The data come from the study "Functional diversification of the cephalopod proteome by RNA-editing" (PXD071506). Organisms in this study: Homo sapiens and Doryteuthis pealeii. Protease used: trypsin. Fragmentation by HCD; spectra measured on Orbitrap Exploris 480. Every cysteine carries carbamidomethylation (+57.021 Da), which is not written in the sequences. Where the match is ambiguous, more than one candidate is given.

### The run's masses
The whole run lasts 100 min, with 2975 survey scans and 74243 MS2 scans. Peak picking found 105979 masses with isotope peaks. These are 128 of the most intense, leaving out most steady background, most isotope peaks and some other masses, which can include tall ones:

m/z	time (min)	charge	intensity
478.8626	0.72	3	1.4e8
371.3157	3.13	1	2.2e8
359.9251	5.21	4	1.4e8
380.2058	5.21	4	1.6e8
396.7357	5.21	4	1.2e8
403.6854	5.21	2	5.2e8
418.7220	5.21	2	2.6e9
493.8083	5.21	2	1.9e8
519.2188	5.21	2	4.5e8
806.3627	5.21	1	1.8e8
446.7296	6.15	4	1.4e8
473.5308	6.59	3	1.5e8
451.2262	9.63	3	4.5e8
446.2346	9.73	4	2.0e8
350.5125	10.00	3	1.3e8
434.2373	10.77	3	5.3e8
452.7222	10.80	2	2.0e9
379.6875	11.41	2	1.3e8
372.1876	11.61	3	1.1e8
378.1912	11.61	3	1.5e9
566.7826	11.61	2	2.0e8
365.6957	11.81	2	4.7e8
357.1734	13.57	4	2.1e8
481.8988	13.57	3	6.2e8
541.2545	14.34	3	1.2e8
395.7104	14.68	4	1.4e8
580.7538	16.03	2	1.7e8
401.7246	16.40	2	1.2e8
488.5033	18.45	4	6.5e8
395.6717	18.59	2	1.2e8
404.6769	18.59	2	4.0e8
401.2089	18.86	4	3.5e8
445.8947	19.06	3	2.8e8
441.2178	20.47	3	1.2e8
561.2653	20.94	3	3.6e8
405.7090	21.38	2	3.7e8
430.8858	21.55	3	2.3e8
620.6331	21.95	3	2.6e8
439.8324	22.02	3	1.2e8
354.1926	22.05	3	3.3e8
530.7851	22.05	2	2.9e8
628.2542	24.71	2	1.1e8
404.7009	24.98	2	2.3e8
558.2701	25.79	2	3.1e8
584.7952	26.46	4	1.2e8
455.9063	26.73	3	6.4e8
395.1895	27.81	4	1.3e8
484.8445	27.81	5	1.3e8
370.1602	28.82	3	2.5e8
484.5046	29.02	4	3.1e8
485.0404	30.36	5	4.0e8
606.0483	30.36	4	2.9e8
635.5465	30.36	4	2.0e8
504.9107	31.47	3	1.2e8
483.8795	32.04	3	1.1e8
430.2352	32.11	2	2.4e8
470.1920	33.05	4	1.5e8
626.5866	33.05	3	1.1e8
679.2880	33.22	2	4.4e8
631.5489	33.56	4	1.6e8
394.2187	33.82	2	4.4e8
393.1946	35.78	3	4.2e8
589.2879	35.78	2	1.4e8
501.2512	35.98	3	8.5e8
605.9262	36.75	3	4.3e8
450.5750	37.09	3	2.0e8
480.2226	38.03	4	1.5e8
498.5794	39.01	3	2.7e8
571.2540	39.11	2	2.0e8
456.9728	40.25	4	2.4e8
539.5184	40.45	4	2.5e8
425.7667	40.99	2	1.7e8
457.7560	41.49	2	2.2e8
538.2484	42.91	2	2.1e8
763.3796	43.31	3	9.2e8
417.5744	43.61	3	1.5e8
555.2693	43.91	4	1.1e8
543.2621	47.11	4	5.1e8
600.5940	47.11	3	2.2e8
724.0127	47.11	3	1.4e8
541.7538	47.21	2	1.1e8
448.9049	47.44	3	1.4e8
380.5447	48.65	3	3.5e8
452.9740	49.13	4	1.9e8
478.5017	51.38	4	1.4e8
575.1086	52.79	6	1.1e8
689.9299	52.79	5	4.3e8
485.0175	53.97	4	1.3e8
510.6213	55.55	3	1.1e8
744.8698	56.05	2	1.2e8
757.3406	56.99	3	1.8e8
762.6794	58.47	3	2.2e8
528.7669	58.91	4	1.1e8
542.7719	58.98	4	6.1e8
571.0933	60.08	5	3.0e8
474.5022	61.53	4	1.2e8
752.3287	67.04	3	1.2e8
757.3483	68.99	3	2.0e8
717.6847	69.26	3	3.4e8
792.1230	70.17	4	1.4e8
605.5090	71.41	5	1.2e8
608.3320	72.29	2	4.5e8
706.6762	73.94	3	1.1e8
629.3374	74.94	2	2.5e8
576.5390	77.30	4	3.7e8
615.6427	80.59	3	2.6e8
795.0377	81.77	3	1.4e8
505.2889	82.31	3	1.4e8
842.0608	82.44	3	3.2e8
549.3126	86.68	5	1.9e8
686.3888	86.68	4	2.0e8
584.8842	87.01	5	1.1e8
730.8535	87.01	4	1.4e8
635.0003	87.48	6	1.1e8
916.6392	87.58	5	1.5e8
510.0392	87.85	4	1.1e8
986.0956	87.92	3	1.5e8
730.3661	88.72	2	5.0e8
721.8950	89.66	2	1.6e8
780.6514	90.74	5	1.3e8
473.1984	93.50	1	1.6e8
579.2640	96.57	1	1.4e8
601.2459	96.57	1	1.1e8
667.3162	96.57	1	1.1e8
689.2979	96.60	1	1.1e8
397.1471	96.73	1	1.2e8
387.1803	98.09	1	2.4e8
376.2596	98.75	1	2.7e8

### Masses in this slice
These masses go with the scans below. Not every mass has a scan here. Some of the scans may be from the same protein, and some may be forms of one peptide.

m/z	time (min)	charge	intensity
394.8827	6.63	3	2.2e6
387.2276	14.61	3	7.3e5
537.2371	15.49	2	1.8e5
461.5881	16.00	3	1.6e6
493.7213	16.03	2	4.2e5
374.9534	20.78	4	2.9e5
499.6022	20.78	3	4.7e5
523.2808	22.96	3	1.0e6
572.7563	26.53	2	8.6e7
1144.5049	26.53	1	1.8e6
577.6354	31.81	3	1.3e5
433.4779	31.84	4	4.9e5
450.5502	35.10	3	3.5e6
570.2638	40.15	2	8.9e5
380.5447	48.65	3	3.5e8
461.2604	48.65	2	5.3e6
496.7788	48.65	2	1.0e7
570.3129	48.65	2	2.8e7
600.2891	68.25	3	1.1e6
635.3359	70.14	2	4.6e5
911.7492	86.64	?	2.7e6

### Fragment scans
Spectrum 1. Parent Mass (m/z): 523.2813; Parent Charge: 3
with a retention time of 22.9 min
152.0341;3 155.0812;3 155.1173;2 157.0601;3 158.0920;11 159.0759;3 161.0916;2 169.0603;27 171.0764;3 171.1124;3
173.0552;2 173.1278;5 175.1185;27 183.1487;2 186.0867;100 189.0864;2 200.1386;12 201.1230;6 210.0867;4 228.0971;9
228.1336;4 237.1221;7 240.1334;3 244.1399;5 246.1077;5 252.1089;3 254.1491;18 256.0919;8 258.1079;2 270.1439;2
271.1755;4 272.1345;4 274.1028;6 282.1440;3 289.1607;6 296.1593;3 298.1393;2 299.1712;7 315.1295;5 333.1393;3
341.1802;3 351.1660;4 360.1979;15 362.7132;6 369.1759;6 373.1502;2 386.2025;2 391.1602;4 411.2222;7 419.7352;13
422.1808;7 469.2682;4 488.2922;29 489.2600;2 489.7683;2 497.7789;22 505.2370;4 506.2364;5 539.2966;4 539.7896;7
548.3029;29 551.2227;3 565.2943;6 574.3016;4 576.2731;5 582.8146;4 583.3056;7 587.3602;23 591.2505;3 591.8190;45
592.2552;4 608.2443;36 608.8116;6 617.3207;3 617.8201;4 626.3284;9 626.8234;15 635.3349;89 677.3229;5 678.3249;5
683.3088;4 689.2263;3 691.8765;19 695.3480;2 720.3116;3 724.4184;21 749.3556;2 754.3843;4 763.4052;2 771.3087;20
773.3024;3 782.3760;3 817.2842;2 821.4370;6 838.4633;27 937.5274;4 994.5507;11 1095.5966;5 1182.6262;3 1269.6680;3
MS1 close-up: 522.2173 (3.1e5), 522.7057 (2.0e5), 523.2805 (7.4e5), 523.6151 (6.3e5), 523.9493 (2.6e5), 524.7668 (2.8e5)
Assignments:
m/z 186.0867: b2+
m/z 635.3349: y12++
m/z 591.8190: y11++
m/z 488.2922: y4+
m/z 548.3029: y10++
m/z 175.1185: y1+
m/z 169.0603: b2-NH3+
m/z 838.4633: y7+
m/z 587.3602: y5+
m/z 497.7789: y9++
m/z 724.4184: y6+
m/z 691.8765: y13++
m/z 360.1979: y3+
m/z 626.8234: y12-NH3++
m/z 419.7352: y7++
m/z 200.1386: internal KA
m/z 158.0920: a2+
m/z 994.5507: y9+
m/z 626.3284: y12-H2O++
m/z 228.0971: internal STG-H2O
m/z 411.2222: y7-NH3++
m/z 583.3056: y11-NH3++
m/z 299.1712: b3+
m/z 539.7896: y10-NH3++
m/z 369.1759: b4-NH3+
m/z 201.1230: internal IS
m/z 362.7132: y6++
m/z 821.4370: y7-NH3+
m/z 289.1607: y2+
m/z 1095.5966: y10+
m/z 173.1278: internal IS-CO
m/z 246.1077: internal STG
m/z 582.8146: y11-H2O++
m/z 937.5274: y8+
m/z 469.2682: y8++
m/z 228.1336: internal NI
m/z 272.1345: y2-NH3+
m/z 539.2966: y10-H2O++
m/z 271.1755: a3+
m/z 282.1440: b3-NH3+
m/z 1269.6680: y12+
m/z 1182.6262: y11+
m/z 333.1393: internal SSTG
m/z 252.1089: internal NH
m/z 159.0759: internal TG
m/z 171.0764: internal ST-H2O
m/z 386.2025: b4+
m/z 161.0916: internal ST-CO
m/z 189.0864: internal ST
Assignment: ANISSTGVNHVKANR - almost certain

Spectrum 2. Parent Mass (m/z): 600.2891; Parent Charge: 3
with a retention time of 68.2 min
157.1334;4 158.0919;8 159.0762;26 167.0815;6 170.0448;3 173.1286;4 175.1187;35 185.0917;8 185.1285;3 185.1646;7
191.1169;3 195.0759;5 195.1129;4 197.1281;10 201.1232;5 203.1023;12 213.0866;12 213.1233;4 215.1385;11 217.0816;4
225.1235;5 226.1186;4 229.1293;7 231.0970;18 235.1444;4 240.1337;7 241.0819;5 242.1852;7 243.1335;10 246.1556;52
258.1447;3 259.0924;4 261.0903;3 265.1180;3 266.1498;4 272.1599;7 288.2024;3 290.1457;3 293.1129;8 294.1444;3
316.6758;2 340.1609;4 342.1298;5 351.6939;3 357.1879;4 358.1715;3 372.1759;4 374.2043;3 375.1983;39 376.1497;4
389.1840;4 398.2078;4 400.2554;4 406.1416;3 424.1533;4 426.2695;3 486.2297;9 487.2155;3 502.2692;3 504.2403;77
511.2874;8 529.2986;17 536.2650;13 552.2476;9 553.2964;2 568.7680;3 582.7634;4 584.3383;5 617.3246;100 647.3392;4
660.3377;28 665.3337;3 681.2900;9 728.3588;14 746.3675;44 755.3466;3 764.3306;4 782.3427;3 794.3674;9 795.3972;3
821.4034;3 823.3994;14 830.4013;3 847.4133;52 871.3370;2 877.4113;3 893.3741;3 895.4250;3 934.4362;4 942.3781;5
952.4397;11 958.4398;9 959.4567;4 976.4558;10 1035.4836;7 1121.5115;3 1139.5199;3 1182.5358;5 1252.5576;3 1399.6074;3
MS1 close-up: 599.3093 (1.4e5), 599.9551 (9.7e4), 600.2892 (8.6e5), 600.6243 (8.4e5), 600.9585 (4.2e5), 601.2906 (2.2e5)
Assignments:
m/z 617.3246: y5+
m/z 504.2403: y4+
m/z 246.1556: y2+
m/z 847.4133: y7+
m/z 746.3675: y6+
m/z 375.1983: y3+
m/z 175.1187: y1+
m/z 660.3377: b6+
m/z 159.0762: b2+
m/z 231.0970: internal ET
m/z 529.2986: b5+
m/z 823.3994: b7+
m/z 728.3588: y6-H2O+
m/z 203.1023: internal ET-CO
m/z 213.0866: internal ET-H2O
m/z 952.4397: b8+
m/z 215.1385: internal EL-CO
m/z 243.1335: internal EL
m/z 976.4558: y8+
m/z 958.4398: y8-H2O+
m/z 486.2297: y4-H2O+
m/z 552.2476: internal KEMY
m/z 158.0919: y1-NH3+
m/z 293.1129: internal YE
m/z 511.2874: b5-H2O+
m/z 242.1852: internal IK
m/z 240.1337: internal KE-H2O
m/z 229.1293: y2-NH3+
m/z 1035.4836: b9-H2O+
m/z 272.1599: b3+
m/z 241.0819: internal EE-H2O
m/z 1182.5358: b10+
m/z 225.1235: internal EL-H2O
m/z 259.0924: internal EE
m/z 400.2554: b4+
m/z 424.1533: internal EMY
m/z 934.4362: b8-H2O+
m/z 357.1879: y3-H2O+
m/z 582.7634: b10-H2O++
m/z 389.1840: internal KEM
m/z 157.1334: internal AI-CO
m/z 372.1759: internal ELE
m/z 1139.5199: y9+
m/z 265.1180: internal YE-CO
m/z 358.1715: y3-NH3+
m/z 1252.5576: y10-H2O+
m/z 1399.6074: y11+
m/z 261.0903: internal EM
m/z 406.1416: internal EMY-H2O
m/z 258.1447: internal KE
m/z 1121.5115: y9-H2O+
m/z 755.3466: y12-H2O++
m/z 487.2155: y4-NH3+
m/z 502.2692: internal IKEM
m/z 185.1285: internal AI
Assignment: SAIKEMYETELEEAR - almost certain

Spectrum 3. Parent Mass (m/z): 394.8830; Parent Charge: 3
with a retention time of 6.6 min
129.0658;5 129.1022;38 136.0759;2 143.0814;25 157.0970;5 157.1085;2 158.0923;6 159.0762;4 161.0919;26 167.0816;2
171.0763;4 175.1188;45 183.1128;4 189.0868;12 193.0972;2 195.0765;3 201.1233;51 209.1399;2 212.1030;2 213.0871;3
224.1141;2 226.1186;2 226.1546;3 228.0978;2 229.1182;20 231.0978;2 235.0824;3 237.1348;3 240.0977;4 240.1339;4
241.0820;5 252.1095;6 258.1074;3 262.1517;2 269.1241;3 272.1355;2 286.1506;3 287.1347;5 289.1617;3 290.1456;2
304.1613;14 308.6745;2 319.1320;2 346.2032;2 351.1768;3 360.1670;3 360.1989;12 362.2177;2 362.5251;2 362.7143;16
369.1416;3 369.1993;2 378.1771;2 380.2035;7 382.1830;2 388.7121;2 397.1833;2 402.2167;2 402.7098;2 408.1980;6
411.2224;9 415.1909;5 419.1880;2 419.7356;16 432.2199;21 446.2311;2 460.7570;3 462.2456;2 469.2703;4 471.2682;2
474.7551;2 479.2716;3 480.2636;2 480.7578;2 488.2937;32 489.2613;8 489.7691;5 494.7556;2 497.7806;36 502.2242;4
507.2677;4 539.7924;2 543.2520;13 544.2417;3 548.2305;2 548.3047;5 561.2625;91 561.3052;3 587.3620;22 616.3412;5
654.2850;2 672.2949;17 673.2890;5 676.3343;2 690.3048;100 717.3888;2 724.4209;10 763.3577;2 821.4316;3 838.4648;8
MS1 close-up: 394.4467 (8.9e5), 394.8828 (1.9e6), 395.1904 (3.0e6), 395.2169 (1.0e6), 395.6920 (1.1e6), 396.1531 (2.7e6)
Relative to scan 1, the neutral mass is about 385.19 Da lighter. Shared peaks include that scan's y5+, y6+, y6++, y7+, y7++, y8++, y9++ and y10++.
Assignments:
m/z 175.1188: y1+
m/z 497.7806: y9++
m/z 488.2937: y4+
m/z 161.0919: a2+
m/z 587.3620: y5+
m/z 362.7143: y6++
m/z 419.7356: y7++
m/z 189.0868: b2+
m/z 360.1989: y3+
m/z 724.4209: y6+
m/z 411.2224: y7-NH3++
m/z 838.4648: y7+
m/z 158.0923: y1-NH3+
m/z 408.1980: internal GVNH
m/z 548.3047: y10++
m/z 469.2703: y8++
m/z 171.0763: b2-H2O+
m/z 479.2716: internal NHVK
m/z 289.1617: y2+
m/z 460.7570: y8-NH3++
m/z 351.1768: internal VNH
m/z 821.4316: y7-NH3+
m/z 471.2682: y4-NH3+
m/z 539.7924: y10-NH3++
m/z 272.1355: y2-NH3+
m/z 157.1085: y1-H2O+
m/z 228.0978: b3-H2O+
Assignment: STGVNHVKANR - almost certain

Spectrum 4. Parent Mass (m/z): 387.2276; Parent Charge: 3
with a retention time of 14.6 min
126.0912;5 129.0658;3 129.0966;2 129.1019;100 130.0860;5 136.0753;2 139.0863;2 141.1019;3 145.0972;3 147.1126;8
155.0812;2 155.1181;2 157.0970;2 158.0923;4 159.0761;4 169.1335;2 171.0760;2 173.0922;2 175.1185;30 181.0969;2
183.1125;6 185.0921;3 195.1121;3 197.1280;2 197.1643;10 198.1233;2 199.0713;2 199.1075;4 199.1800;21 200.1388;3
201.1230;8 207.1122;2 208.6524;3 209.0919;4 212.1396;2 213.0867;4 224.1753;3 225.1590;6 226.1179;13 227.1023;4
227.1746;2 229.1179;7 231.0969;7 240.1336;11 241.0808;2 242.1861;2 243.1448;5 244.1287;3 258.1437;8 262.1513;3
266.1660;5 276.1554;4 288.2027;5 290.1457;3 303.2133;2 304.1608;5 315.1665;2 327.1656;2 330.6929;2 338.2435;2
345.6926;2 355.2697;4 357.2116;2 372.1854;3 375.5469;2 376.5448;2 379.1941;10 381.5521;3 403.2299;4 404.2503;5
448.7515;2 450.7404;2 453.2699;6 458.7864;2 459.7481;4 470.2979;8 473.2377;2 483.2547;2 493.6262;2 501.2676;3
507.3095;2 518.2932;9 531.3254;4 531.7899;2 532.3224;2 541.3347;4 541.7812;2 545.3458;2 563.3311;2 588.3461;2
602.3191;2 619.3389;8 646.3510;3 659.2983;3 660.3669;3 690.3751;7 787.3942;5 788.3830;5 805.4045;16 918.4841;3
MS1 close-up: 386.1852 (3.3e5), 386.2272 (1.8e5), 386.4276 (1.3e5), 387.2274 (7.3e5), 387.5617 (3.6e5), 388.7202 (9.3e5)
Assignments:
m/z 129.1019: y1-H2O+
m/z 805.4045: y7+
m/z 518.2932: y4+
m/z 147.1126: y1+
m/z 619.3389: y5+
m/z 258.1437: y2-H2O+
m/z 470.2979: b4+
m/z 690.3751: y6+
m/z 225.1590: b2-NH3+
m/z 453.2699: b4-NH3+
m/z 788.3830: y7-NH3+
m/z 404.2503: y3+
m/z 130.0860: y1-NH3+
m/z 787.3942: y7-H2O+
m/z 276.1554: y2+
m/z 541.3347: b5+
m/z 459.7481: y8++
m/z 355.2697: b3+
m/z 501.2676: y4-NH3+
m/z 918.4841: y8+
m/z 381.5521: parent-NH3+++
m/z 224.1753: b2-H2O+
m/z 372.1854: internal NKE
m/z 242.1861: b2+
m/z 473.2377: internal TNKE
m/z 338.2435: b3-NH3+
m/z 602.3191: y5-NH3+
m/z 345.6926: y6++
m/z 169.1335: b3-H2O++
m/z 450.7404: y8-H2O++
Assignment: KLIDATNKEK - almost certain

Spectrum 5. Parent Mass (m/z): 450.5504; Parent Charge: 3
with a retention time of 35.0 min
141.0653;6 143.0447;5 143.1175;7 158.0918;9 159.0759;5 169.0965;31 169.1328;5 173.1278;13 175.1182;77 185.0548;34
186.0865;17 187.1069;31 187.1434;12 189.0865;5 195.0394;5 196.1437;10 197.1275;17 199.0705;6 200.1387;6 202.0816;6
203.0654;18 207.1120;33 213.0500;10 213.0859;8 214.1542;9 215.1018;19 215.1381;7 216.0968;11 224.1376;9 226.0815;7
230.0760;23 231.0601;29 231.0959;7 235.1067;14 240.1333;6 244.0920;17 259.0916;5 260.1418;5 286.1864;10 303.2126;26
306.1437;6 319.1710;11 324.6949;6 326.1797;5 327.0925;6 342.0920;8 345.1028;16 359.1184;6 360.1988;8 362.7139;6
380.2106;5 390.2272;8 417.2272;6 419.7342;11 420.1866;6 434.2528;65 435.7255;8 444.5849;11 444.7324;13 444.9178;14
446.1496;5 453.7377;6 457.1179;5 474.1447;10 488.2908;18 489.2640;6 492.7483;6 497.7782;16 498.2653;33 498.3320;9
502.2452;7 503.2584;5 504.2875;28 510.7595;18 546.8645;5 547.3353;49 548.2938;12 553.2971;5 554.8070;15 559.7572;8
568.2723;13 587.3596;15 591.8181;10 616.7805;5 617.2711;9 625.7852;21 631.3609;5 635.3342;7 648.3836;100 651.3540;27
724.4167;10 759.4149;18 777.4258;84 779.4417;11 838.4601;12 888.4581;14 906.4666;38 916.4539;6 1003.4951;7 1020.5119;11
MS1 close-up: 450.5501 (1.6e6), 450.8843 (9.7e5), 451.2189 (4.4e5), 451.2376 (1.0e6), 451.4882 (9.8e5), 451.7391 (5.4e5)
Relative to scan 3, the neutral mass is about 167.00 Da heavier. Recurring here: scan 3's y3+, y4+, y5+, y6+, y6++, y7+, y7++ and y9++.
Assignments:
m/z 175.1182: y1+
m/z 488.2908: y4+
m/z 497.7782: y9++
m/z 587.3596: y5+
m/z 838.4601: y7+
m/z 419.7342: y7++
m/z 591.8181: y11++
m/z 724.4167: y6+
m/z 158.0918: y1-NH3+
m/z 360.1988: y3+
m/z 489.2640: y9-NH3++
m/z 362.7139: y6++
Assignment: S(ph)STGVNHVKANR - more likely than not; else SS(ph)TGVNHVKANR - less likely
The site of the modification is ambiguous.

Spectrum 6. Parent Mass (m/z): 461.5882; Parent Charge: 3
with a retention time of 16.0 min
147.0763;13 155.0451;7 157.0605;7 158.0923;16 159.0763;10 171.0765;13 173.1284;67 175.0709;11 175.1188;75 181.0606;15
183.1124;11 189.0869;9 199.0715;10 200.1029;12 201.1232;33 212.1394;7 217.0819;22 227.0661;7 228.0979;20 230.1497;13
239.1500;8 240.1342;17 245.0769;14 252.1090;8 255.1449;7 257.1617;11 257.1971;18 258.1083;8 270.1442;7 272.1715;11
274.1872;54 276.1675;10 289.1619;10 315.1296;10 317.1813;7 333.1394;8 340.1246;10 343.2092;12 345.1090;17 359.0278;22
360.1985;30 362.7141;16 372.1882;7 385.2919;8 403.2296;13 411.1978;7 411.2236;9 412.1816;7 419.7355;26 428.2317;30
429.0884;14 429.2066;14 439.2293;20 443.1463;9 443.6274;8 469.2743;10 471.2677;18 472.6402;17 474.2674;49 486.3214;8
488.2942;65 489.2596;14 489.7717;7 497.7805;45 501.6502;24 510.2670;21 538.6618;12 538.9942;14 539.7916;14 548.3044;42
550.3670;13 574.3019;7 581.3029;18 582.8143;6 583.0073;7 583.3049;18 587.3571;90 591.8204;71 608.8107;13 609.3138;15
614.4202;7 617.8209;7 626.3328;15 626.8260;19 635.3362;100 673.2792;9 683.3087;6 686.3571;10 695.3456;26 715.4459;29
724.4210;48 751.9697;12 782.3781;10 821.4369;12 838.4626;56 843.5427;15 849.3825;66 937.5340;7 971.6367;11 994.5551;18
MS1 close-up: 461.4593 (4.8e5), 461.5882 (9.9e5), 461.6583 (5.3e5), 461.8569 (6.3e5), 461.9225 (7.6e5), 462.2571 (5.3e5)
Compared with scan 1, the neutral mass is about 185.08 Da lighter. Recurring here: scan 1's y7++, y8+, y8++, y9+, y9++, y10++, y11++ and y12++. Moved by the same mass: that scan's b4+ to 201.1232 (b2+ here).
Assignments:
m/z 635.3362: y12++
m/z 587.3571: y5+
m/z 175.1188: y1+
m/z 591.8204: y11++
m/z 173.1284: a2+
m/z 488.2942: y4+
m/z 838.4626: y7+
m/z 724.4210: y6+
m/z 497.7805: y9++
m/z 548.3044: y10++
m/z 201.1232: b2+
m/z 360.1985: y3+
m/z 419.7355: y7++
m/z 439.2293: b9-H2O++
m/z 626.8260: y12-NH3++
m/z 583.3049: y11-NH3++
m/z 471.2677: y4-NH3+
m/z 994.5551: y9+
m/z 362.7141: y6++
m/z 158.0923: y1-NH3+
m/z 626.3328: y12-H2O++
m/z 539.7916: y10-NH3++
m/z 147.0763: internal SS-CO
m/z 171.0765: internal ST-H2O
m/z 821.4369: y7-NH3+
m/z 183.1124: b2-H2O+
m/z 175.0709: internal SS
m/z 469.2743: y8++
m/z 289.1619: y2+
m/z 159.0763: internal TG
m/z 411.2236: y7-NH3++
m/z 189.0869: internal ST
m/z 333.1394: internal SSTG
m/z 252.1090: internal NH
m/z 157.0605: internal SS-H2O
m/z 372.1882: internal TGVN
m/z 270.1442: b3-H2O+
m/z 937.5340: y8+
m/z 582.8143: y11-H2O++
Assignment: ISSTGVNHVKANR - almost certain

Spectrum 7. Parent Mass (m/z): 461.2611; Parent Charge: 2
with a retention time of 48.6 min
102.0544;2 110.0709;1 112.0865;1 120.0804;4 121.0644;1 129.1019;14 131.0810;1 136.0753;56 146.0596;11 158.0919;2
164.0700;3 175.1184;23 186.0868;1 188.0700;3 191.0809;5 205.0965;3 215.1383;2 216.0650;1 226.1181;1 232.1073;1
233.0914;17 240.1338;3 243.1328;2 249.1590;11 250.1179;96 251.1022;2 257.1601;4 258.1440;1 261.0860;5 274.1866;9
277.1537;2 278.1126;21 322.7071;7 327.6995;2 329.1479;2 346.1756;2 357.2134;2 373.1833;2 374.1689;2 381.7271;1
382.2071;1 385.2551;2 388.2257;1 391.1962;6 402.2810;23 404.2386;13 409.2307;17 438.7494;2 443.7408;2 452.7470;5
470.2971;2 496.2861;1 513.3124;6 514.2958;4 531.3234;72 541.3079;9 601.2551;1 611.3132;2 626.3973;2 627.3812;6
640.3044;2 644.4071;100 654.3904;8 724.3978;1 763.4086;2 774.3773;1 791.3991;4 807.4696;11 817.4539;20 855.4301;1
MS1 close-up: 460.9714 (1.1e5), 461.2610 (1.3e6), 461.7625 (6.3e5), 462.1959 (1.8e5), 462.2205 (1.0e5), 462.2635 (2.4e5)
Assignments:
m/z 644.4071: y5+
m/z 250.1179: a2+
m/z 531.3234: y4+
m/z 136.0753: imm(Y)
m/z 402.2810: y3+
m/z 175.1184: y1+
m/z 278.1126: b2+
m/z 404.2386: y6++
m/z 807.4696: y6+
m/z 249.1590: internal YI-CO
m/z 274.1866: y2+
m/z 322.7071: y5++
m/z 391.1962: b3+
m/z 627.3812: y5-NH3+
m/z 513.3124: y4-H2O+
m/z 452.7470: parent-NH3++
m/z 261.0860: b2-NH3+
m/z 514.2958: y4-NH3+
m/z 257.1601: y2-NH3+
m/z 240.1338: internal EK-H2O
m/z 277.1537: internal YI
m/z 102.0544: imm(E)
m/z 385.2551: y3-NH3+
m/z 215.1383: internal IE-CO
m/z 243.1328: internal IE
m/z 626.3973: y5-H2O+
m/z 158.0919: y1-NH3+
m/z 470.2971: internal IEKV
m/z 374.1689: b3-NH3+
m/z 373.1833: b3-H2O+
m/z 357.2134: internal EKV
m/z 112.0865: imm(R-NH3)
m/z 258.1440: internal EK
Assignment: NYIEKVR - highly likely

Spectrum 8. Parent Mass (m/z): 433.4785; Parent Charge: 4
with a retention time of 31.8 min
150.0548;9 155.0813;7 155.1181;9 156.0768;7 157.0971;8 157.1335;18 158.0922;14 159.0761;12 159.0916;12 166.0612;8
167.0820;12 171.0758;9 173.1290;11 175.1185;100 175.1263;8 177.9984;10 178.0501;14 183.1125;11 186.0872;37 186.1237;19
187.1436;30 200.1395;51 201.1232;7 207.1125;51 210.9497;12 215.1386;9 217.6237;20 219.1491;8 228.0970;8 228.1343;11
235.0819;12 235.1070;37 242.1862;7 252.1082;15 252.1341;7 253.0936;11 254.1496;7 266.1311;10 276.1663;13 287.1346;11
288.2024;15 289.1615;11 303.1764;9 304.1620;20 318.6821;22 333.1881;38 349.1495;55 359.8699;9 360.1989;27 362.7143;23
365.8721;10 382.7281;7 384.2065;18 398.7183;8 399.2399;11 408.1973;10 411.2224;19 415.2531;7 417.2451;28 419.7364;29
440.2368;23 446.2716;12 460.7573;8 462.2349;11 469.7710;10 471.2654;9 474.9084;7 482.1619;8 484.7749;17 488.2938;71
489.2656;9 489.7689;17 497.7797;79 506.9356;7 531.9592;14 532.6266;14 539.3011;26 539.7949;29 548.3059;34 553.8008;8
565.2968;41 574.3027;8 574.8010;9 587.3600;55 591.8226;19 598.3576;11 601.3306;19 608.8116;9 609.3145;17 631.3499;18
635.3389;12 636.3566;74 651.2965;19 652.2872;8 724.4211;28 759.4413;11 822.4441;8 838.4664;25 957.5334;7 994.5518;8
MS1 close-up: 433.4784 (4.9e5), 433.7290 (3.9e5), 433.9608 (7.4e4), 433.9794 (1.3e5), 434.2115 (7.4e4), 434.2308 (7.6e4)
Relative to scan 1, this peptide measures about 163.06 Da heavier. Recurring here: scan 1's y6++, y7+, y7++, y9+, y9++, y10++, y11++ and y12++. Moved by the same mass: that scan's b2+ to 349.1495 (b3+ here), b3+ to 462.2349 (b4+ here).
Assignments:
m/z 175.1185: y1+
m/z 497.7797: y9++
m/z 488.2938: y4+
m/z 587.3600: y5+
m/z 349.1495: b3+
m/z 200.1395: internal KA
m/z 207.1125: a2+
m/z 186.0872: internal AN
m/z 235.1070: b2+
m/z 548.3059: y10++
m/z 419.7364: y7++
m/z 539.7949: y10-NH3++
m/z 724.4211: y6+
m/z 360.1989: y3+
m/z 539.3011: y10-H2O++
m/z 838.4664: y7+
m/z 362.7143: y6++
m/z 591.8226: y11++
m/z 411.2224: y7-NH3++
m/z 252.1082: internal NH
m/z 158.0922: y1-NH3+
m/z 159.0761: internal TG
m/z 635.3389: y12++
m/z 228.1343: internal NI
m/z 173.1290: internal IS-CO
m/z 462.2349: b4+
m/z 183.1125: internal IS-H2O
m/z 289.1615: y2+
m/z 365.8721: y10+++
m/z 408.1973: internal GVNH
m/z 489.2656: y9-NH3++
m/z 471.2654: y4-NH3+
m/z 157.0971: internal GV
m/z 460.7573: y8-NH3++
m/z 994.5518: y9+
m/z 201.1232: internal IS
Assignment: YANISSTGVNHVKANR - almost certain

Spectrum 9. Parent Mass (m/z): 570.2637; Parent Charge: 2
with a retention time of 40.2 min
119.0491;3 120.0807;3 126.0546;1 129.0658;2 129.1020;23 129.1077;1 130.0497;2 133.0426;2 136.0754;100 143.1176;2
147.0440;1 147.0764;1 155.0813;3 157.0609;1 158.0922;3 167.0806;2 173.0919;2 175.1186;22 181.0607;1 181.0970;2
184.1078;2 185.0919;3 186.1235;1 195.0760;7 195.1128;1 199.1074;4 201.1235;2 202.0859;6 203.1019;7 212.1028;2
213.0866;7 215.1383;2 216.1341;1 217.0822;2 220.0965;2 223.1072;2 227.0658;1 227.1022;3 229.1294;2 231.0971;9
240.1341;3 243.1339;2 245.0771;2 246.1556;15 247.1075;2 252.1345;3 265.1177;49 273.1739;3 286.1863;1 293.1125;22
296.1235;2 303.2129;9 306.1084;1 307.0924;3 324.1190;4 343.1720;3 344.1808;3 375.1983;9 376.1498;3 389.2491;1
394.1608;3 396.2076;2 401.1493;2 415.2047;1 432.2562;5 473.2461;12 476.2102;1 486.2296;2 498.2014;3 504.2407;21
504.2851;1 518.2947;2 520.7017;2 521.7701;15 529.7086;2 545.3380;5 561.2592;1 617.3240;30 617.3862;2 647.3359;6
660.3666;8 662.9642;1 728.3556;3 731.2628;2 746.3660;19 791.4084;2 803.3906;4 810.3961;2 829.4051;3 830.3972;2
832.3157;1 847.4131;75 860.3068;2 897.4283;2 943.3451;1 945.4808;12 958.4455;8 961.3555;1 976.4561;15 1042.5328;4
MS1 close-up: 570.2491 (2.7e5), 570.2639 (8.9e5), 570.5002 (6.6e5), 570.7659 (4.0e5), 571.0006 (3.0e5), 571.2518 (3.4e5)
Relative to scan 2, this peptide measures about 659.33 Da lighter. The peaks in common include that scan's y1+, y2+, y3+, y4+, y5+, y6+, y7+ and y8+. Moved by the same mass: that scan's b8+ to 293.1125 (b2+ here).
Assignments:
m/z 136.0754: imm(Y)
m/z 847.4131: y7+
m/z 265.1177: a2+
m/z 617.3240: y5+
m/z 175.1186: y1+
m/z 293.1125: b2+
m/z 504.2407: y4+
m/z 746.3660: y6+
m/z 246.1556: y2+
m/z 976.4561: y8+
m/z 375.1983: y3+
m/z 231.0971: internal ET
m/z 958.4455: y8-H2O+
m/z 213.0866: internal ET-H2O
m/z 203.1019: internal ET-CO
m/z 376.1498: b3-H2O+
m/z 728.3556: y6-H2O+
m/z 158.0922: y1-NH3+
m/z 394.1608: b3+
m/z 829.4051: y7-H2O+
m/z 344.1808: internal TEL
m/z 243.1339: internal EL
m/z 215.1383: internal EL-CO
m/z 486.2296: y4-H2O+
m/z 229.1294: y2-NH3+
m/z 561.2592: parent-H2O++
m/z 415.2047: y7-H2O++
Assignment: YETELEEAR - almost certain

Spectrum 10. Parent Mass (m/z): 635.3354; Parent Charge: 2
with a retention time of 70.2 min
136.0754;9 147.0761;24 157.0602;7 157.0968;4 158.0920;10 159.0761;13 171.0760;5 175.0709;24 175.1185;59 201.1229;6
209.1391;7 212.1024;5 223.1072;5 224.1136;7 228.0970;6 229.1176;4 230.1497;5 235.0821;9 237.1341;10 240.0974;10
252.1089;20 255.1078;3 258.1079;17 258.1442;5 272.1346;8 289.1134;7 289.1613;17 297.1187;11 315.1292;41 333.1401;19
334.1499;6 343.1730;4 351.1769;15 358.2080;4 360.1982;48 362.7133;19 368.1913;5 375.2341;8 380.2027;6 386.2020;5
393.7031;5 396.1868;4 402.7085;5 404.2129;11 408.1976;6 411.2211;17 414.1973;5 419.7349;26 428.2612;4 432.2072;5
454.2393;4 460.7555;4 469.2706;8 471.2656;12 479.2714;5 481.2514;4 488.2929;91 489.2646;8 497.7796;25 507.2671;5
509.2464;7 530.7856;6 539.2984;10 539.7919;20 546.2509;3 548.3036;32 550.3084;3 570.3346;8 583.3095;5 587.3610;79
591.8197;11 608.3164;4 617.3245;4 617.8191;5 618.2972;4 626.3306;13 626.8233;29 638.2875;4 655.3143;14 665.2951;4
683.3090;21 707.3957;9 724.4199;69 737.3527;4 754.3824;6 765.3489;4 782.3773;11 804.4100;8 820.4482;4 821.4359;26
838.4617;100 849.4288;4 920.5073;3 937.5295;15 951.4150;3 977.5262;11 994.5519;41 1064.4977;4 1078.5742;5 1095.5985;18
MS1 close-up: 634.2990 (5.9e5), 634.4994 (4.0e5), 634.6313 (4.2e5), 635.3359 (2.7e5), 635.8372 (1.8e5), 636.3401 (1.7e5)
Compared with scan 3, the neutral mass is about 87.03 Da heavier. Shared peaks include scan 3's y5+, y6+, y6++, y7+, y7++, y8++, y9++ and y10++.
Assignments:
m/z 838.4617: y7+
m/z 488.2929: y4+
m/z 587.3610: y5+
m/z 724.4199: y6+
m/z 175.1185: y1+
m/z 360.1982: y3+
m/z 994.5519: y9+
m/z 315.1292: b4-H2O+
m/z 548.3036: y10++
m/z 626.8233: parent-NH3++
m/z 419.7349: y7++
m/z 821.4359: y7-NH3+
m/z 497.7796: y9++
m/z 175.0709: b2+
m/z 147.0761: a2+
m/z 683.3090: b7+
m/z 539.7919: y10-NH3++
m/z 252.1089: internal NH
m/z 362.7133: y6++
m/z 333.1401: b4+
m/z 1095.5985: y10+
m/z 289.1613: y2+
m/z 258.1079: b3-H2O+
m/z 411.2211: y7-NH3++
m/z 937.5295: y8+
m/z 351.1769: internal VNH
m/z 655.3143: a7+
m/z 626.3306: parent-H2O++
m/z 159.0761: internal TG
m/z 471.2656: y4-NH3+
m/z 404.2129: a5+
m/z 782.3773: b8+
m/z 977.5262: y9-NH3+
m/z 591.8197: y11++
m/z 539.2984: y10-H2O++
m/z 237.1341: internal HV
m/z 158.0920: y1-NH3+
m/z 707.3957: y6-NH3+
m/z 489.2646: y9-NH3++
m/z 570.3346: y5-NH3+
m/z 469.2706: y8++
m/z 272.1346: y2-NH3+
m/z 209.1391: internal HV-CO
m/z 224.1136: internal NH-CO
m/z 157.0602: b2-H2O+
m/z 754.3824: a8+
m/z 408.1976: internal GVNH
m/z 414.1973: b5-H2O+
m/z 258.1442: internal TGV
m/z 479.2714: internal NHVK
m/z 583.3095: y11-NH3++
m/z 432.2072: b5+
m/z 1078.5742: y10-NH3+
m/z 665.2951: b7-H2O+
m/z 157.0968: internal GV
m/z 460.7555: y8-NH3++
m/z 343.1730: y3-NH3+
m/z 765.3489: b8-NH3+
m/z 546.2509: b6+
m/z 920.5073: y8-NH3+
Assignment: SSTGVNHVKANR - almost certain

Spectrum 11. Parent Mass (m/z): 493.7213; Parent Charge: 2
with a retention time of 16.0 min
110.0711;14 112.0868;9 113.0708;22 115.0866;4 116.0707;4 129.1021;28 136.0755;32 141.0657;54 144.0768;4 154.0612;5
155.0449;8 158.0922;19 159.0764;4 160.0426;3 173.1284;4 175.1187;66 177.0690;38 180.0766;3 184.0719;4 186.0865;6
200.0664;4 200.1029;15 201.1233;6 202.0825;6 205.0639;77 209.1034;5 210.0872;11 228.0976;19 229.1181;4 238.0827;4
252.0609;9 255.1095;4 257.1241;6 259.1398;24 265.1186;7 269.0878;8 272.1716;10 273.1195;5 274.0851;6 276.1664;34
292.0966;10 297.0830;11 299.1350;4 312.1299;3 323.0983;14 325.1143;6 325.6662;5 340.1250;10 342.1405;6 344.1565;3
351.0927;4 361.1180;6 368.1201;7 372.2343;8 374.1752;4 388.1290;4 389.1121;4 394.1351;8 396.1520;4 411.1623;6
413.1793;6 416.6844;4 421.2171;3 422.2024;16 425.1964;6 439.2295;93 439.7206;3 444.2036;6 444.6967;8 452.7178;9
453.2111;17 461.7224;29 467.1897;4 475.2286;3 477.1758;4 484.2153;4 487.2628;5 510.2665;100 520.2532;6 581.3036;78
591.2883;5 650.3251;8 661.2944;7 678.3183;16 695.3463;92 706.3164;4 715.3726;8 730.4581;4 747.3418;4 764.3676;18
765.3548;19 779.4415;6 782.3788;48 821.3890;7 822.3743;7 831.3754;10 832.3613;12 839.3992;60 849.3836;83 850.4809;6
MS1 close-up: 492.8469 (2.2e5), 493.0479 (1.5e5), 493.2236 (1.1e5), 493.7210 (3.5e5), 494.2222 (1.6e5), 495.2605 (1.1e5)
Assignments:
m/z 510.2665: y4+
m/z 439.2295: y3+
m/z 695.3463: y6+
m/z 581.3036: y5+
m/z 205.0639: b2+
m/z 175.1187: y1+
m/z 839.3992: y8+
m/z 141.0657: b2-CH4SO+
m/z 782.3788: y7+
m/z 177.0690: a2+
m/z 276.1664: y2+
m/z 136.0755: imm(Y)
m/z 461.7224: parent-CH4SO++
m/z 259.1398: y2-NH3+
m/z 765.3548: y7-NH3+
m/z 228.0976: b3-CH4SO+
m/z 158.0922: y1-NH3+
m/z 764.3676: y7-H2O+
m/z 678.3183: y6-NH3+
m/z 422.2024: y3-NH3+
m/z 292.0966: b3+
m/z 112.0868: imm(R-NH3)
m/z 265.1186: internal YT
m/z 822.3743: y8-NH3+
m/z 821.3890: y8-H2O+
m/z 257.1241: internal NAA
m/z 413.1793: b5-CH4SO+
m/z 186.0865: internal NA
m/z 342.1405: b4-CH4SO+
m/z 274.0851: b3-H2O+
m/z 202.0825: internal SN
m/z 273.1195: internal SNA
m/z 255.1095: internal SNA-H2O
m/z 388.1290: b4-H2O+
m/z 389.1121: b4-NH3+
m/z 477.1758: b5+
m/z 484.2153: b6-CH4SO+
m/z 184.0719: internal SN-H2O
m/z 344.1565: internal SNAA
m/z 421.2171: y3-H2O+
Assignment: M(ox)GSNAAYTR - almost certain

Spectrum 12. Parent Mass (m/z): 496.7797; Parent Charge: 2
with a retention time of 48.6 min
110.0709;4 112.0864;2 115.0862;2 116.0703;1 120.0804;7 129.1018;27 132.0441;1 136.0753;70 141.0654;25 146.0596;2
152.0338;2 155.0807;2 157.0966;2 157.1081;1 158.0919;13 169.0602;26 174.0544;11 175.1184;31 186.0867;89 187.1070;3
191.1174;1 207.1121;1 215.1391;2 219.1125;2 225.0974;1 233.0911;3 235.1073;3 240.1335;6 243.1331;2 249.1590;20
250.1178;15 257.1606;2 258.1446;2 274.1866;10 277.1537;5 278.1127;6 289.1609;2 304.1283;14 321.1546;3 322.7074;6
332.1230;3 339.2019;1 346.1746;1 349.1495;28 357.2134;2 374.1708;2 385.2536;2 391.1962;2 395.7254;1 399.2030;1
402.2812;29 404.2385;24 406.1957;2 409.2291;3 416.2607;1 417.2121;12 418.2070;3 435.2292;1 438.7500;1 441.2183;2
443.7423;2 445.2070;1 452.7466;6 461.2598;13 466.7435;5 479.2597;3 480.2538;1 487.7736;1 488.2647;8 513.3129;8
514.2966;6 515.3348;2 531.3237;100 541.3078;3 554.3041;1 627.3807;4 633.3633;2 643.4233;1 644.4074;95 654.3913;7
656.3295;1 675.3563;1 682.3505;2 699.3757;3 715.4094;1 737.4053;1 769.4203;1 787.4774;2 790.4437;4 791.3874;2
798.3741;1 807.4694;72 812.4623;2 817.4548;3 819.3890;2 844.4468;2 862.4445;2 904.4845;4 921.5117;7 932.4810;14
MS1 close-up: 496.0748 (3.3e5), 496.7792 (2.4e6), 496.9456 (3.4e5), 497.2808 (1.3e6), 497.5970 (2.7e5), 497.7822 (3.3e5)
Against scan 7, this peptide measures about 71.04 Da heavier. The two peak together, so the shorter may have broken off the longer in the ion source. Recurring here: scan 7's y1+, y2+, y3+, y4+, y5+, y5++, y6+ and y6++. Moved by the same mass: scan 7's b2+ to 349.1495 (b3+ here).
Assignments:
m/z 531.3237: y4+
m/z 644.4074: y5+
m/z 186.0867: b2+
m/z 807.4694: y6+
m/z 136.0753: imm(Y)
m/z 175.1184: y1+
m/z 402.2812: y3+
m/z 349.1495: b3+
m/z 169.0602: b2-NH3+
m/z 404.2385: y6++
m/z 249.1590: internal YI-CO
m/z 250.1178: internal NY-CO
m/z 461.2598: y7++
m/z 158.0919: a2+
m/z 274.1866: y2+
m/z 488.2647: parent-NH3++
m/z 513.3129: y4-H2O+
m/z 921.5117: y7+
m/z 514.2966: y4-NH3+
m/z 452.7466: y7-NH3++
m/z 322.7074: y5++
m/z 278.1127: internal NY
m/z 240.1335: internal EK-H2O
m/z 277.1537: internal YI
m/z 904.4845: y7-NH3+
m/z 790.4437: y6-NH3+
m/z 627.3807: y5-NH3+
m/z 332.1230: b3-NH3+
m/z 321.1546: a3+
m/z 258.1446: internal EK
m/z 257.1606: y2-NH3+
m/z 385.2536: y3-NH3+
m/z 391.1962: internal NYI
m/z 243.1331: internal IE
m/z 357.2134: internal EKV
m/z 112.0864: imm(R-NH3)
m/z 215.1391: internal IE-CO
m/z 406.1957: internal YIE
m/z 395.7254: y6-NH3++
m/z 487.7736: parent-H2O++
m/z 157.1081: y1-H2O+
m/z 339.2019: internal EKV-H2O
m/z 445.2070: b4-NH3+
Assignment: ANYIEKVR - highly likely

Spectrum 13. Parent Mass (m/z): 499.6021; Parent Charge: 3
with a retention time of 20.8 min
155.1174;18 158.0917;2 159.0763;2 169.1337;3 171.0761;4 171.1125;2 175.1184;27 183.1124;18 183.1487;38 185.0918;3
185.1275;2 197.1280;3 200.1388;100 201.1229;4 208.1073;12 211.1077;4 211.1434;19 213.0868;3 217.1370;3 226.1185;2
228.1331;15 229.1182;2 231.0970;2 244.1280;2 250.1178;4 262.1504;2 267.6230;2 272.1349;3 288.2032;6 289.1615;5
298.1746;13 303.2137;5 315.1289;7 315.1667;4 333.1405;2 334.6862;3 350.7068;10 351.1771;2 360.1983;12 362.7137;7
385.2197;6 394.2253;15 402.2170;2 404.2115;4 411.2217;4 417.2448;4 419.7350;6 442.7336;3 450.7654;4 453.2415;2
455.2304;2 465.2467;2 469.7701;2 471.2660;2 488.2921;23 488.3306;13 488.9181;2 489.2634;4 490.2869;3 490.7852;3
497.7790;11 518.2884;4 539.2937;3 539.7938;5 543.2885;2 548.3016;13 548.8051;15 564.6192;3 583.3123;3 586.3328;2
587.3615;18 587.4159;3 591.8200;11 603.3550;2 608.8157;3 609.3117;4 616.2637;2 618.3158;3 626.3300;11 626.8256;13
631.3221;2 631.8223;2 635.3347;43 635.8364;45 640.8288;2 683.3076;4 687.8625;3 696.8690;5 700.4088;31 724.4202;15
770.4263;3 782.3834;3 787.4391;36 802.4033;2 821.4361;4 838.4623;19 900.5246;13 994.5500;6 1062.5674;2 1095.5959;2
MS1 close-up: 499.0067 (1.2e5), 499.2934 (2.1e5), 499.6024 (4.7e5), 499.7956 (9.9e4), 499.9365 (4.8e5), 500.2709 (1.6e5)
Against scan 1, this peptide measures about 71.04 Da lighter. The peaks in common include that scan's y7+, y7++, y9+, y9++, y10+, y10++, y11++ and y12++. Moved by the same mass: that scan's b3+ to 228.1331 (b2+ here), b4+ to 315.1667 (b3+ here).
Assignments:
m/z 200.1388: a2+
m/z 635.8364: y12++ isotope
m/z 635.3347: y12++
m/z 175.1184: y1+
m/z 488.2921: y4+
m/z 838.4623: y7+
m/z 587.3615: y5+
m/z 183.1124: internal IS-H2O
m/z 548.8051: y10++ isotope
m/z 724.4202: y6+
m/z 228.1331: b2+
m/z 626.8256: y12-NH3++
m/z 548.3016: y10++
m/z 360.1983: y3+
m/z 626.3300: y12-H2O++
m/z 497.7790: y9++
m/z 591.8200: y11++
m/z 362.7137: y6++
m/z 419.7350: y7++
m/z 994.5500: y9+
m/z 289.1615: y2+
m/z 539.7938: y10-NH3++
m/z 211.1077: b2-NH3+
m/z 315.1667: b3+
m/z 821.4361: y7-NH3+
m/z 201.1229: internal IS
m/z 411.2217: y7-NH3++
m/z 489.2634: y9-NH3++
m/z 272.1349: y2-NH3+
m/z 539.2937: y10-H2O++
m/z 333.1405: internal SSTG
m/z 471.2660: y4-NH3+
m/z 351.1771: internal VNH
m/z 1095.5959: y10+
m/z 159.0763: internal TG
m/z 158.0917: y1-NH3+
Assignment: NISSTGVNHVKANR - almost certain

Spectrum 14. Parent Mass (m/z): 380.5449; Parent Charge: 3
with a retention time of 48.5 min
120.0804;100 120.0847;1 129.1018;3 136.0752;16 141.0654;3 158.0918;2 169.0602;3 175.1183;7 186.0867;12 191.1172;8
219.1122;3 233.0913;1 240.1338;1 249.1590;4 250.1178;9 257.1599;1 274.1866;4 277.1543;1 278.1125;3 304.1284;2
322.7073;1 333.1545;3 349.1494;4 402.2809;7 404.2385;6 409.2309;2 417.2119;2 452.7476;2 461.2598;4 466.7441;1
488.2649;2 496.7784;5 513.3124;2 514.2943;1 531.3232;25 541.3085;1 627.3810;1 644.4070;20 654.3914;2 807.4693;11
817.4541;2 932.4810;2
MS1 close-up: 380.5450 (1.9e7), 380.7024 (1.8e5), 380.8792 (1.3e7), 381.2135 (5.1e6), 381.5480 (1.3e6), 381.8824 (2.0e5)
Compared with scan 12, this peptide measures about 147.07 Da heavier. The two peak together, so the shorter may have broken off the longer in the ion source. The peaks in common include that scan's y2+, y3+, y4+, y5+, y5++, y6+, y6++ and y7++. Moved by the same mass: scan 12's b2+ to 333.1545 (b3+ here).
Assignments:
m/z 120.0804: imm(F)
m/z 531.3232: y4+
m/z 644.4070: y5+
m/z 136.0752: imm(Y)
m/z 186.0867: internal AN
m/z 807.4693: y6+
m/z 250.1178: internal NY-CO
m/z 191.1172: a2+
m/z 402.2809: y3+
m/z 175.1183: y1+
m/z 404.2385: y6++
m/z 496.7784: y8++
m/z 349.1494: internal ANY
m/z 249.1590: internal YI-CO
m/z 274.1866: y2+
m/z 461.2598: y7++
m/z 278.1125: internal NY
m/z 219.1122: b2+
m/z 333.1545: b3+
m/z 513.3124: y4-H2O+
m/z 452.7476: y7-NH3++
m/z 488.2649: y8-NH3++
m/z 158.0918: y1-NH3+
m/z 514.2943: y4-NH3+
m/z 257.1599: y2-NH3+
m/z 322.7073: y5++
m/z 627.3810: y5-NH3+
m/z 277.1543: internal YI
Assignment: FANYIEKVR - almost certain

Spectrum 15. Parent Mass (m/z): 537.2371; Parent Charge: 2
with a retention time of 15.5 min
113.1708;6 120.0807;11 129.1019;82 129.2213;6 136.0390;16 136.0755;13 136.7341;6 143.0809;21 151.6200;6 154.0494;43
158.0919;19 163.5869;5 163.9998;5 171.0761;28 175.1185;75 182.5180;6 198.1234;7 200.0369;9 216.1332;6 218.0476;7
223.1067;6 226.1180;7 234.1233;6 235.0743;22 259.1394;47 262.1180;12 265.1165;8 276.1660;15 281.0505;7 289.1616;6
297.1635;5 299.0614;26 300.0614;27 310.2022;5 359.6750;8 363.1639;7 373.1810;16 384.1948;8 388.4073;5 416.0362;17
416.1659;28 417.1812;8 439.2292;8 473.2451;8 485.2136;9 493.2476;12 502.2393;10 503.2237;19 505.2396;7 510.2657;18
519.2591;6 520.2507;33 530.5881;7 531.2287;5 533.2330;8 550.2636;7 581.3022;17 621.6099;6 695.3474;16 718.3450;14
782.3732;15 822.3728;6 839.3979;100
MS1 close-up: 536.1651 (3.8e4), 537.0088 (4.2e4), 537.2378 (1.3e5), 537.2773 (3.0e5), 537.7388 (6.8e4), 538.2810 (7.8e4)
Relative to scan 11, this peptide measures about 87.03 Da heavier. The peaks in common include that scan's y1+, y2+, y3+, y4+, y5+, y6+, y7+ and y8+.
Assignments:
m/z 839.3979: y8+
m/z 175.1185: y1+
m/z 259.1394: y2-NH3+
m/z 171.0761: b2-CH4SO+
m/z 235.0743: b2+
m/z 158.0919: y1-NH3+
m/z 510.2657: y4+
m/z 581.3022: y5+
m/z 695.3474: y6+
m/z 782.3732: y7+
m/z 276.1660: y2+
m/z 136.0755: imm(Y)
m/z 439.2292: y3+
m/z 505.2396: parent-CH4SO++
m/z 822.3728: y8-NH3+
Assignment: SM(ox)GSNAAYTR - almost certain

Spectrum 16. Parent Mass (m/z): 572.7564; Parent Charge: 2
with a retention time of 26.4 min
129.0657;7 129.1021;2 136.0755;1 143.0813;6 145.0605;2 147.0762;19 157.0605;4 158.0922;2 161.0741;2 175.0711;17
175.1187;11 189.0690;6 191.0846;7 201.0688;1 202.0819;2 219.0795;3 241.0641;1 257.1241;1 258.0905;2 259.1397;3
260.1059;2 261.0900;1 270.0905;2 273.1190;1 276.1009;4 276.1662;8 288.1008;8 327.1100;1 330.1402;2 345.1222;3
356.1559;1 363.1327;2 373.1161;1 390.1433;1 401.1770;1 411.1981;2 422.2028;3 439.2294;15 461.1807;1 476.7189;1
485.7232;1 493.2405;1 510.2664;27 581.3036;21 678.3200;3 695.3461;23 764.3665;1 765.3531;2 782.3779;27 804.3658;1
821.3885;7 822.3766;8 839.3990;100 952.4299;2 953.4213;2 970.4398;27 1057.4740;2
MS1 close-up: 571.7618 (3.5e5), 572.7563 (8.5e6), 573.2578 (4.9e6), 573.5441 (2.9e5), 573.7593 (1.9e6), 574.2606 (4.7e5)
Relative to scan 15, this peptide measures about 71.04 Da heavier. The peaks in common include that scan's y1+, y2+, y3+, y4+, y5+, y6+, y7+ and y8+.
Assignments:
m/z 839.3990: y8+
m/z 782.3779: y7+
m/z 970.4398: y9+
m/z 510.2664: y4+
m/z 695.3461: y6+
m/z 581.3036: y5+
m/z 147.0762: a2+
m/z 175.0711: b2+
m/z 439.2294: y3+
m/z 175.1187: y1+
m/z 288.1008: b3-H2O+
m/z 822.3766: y8-NH3+
m/z 276.1662: y2+
m/z 191.0846: internal SM-CO
m/z 821.3885: y8-H2O+
m/z 143.0813: internal AA
m/z 189.0690: internal MG
m/z 276.1009: internal SMG
m/z 157.0605: b2-H2O+
m/z 259.1397: y2-NH3+
m/z 422.2028: y3-NH3+
m/z 345.1222: b4-H2O+
m/z 219.0795: internal SM
m/z 678.3200: y6-NH3+
m/z 330.1402: internal GSNA
m/z 363.1327: b4+
m/z 258.0905: internal SMG-H2O
m/z 411.1981: y8-H2O++
m/z 953.4213: y9-NH3+
m/z 765.3531: y7-NH3+
m/z 145.0605: internal GS
m/z 161.0741: internal MG-CO
m/z 158.0922: y1-NH3+
m/z 952.4299: y9-H2O+
m/z 1057.4740: y10+
m/z 202.0819: internal SN
m/z 476.7189: y9-H2O++
m/z 201.0688: internal SM-H2O
m/z 764.3665: y7-H2O+
m/z 485.7232: y9++
m/z 493.2405: y4-NH3+
m/z 136.0755: imm(Y)
m/z 273.1190: internal SNA
m/z 257.1241: internal NAA
m/z 390.1433: internal MGSN
Assignment: SSMGSNAAYTR - almost certain

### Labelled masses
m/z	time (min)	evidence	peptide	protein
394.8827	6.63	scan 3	STGVNHVKANR	70 kDa neurofilament protein (Q01241)
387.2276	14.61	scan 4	KLIDATNKEK	70 kDa neurofilament protein (Q01241)
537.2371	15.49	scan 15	SM(ox)GSNAAYTR	70 kDa neurofilament protein (Q01241)
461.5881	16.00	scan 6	ISSTGVNHVKANR	70 kDa neurofilament protein (Q01241)
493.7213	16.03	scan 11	M(ox)GSNAAYTR	70 kDa neurofilament protein (Q01241)
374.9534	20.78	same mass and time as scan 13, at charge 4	NISSTGVNHVKANR	70 kDa neurofilament protein (Q01241)
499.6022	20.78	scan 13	NISSTGVNHVKANR	70 kDa neurofilament protein (Q01241)
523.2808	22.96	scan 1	ANISSTGVNHVKANR	70 kDa neurofilament protein (Q01241)
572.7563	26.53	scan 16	SSMGSNAAYTR	70 kDa neurofilament protein (Q01241)
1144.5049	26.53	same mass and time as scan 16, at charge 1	SSMGSNAAYTR	70 kDa neurofilament protein (Q01241)
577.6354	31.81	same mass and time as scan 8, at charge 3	YANISSTGVNHVKANR	70 kDa neurofilament protein (Q01241)
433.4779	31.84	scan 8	YANISSTGVNHVKANR	70 kDa neurofilament protein (Q01241)
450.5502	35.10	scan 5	S(ph)STGVNHVKANR (site uncertain)	70 kDa neurofilament protein (Q01241)
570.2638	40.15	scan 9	YETELEEAR	70 kDa neurofilament protein (Q01241)
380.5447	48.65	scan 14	FANYIEKVR	70 kDa neurofilament protein (Q01241) (or a close relative)
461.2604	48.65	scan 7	NYIEKVR	70 kDa neurofilament protein (Q01241) (or a close relative)
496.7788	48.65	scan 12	ANYIEKVR	70 kDa neurofilament protein (Q01241) (or a close relative)
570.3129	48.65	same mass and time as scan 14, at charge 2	FANYIEKVR	70 kDa neurofilament protein (Q01241) (or a close relative)
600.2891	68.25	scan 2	SAIKEMYETELEEAR	70 kDa neurofilament protein (Q01241)
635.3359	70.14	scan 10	SSTGVNHVKANR	70 kDa neurofilament protein (Q01241)
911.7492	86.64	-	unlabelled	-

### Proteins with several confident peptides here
- Scans 1, 2, 3, 4, 5, 6, 7, 8, 9, 10, 11, 12, 13, 14, 15 and 16: 15 peptides of 70 kDa neurofilament protein (Q01241, Doryteuthis pealeii). These scans cover residues 53-63, 78-93, 107-115 and 140-164 of its 615 residues. 3 of the peptides could also come from a close relative.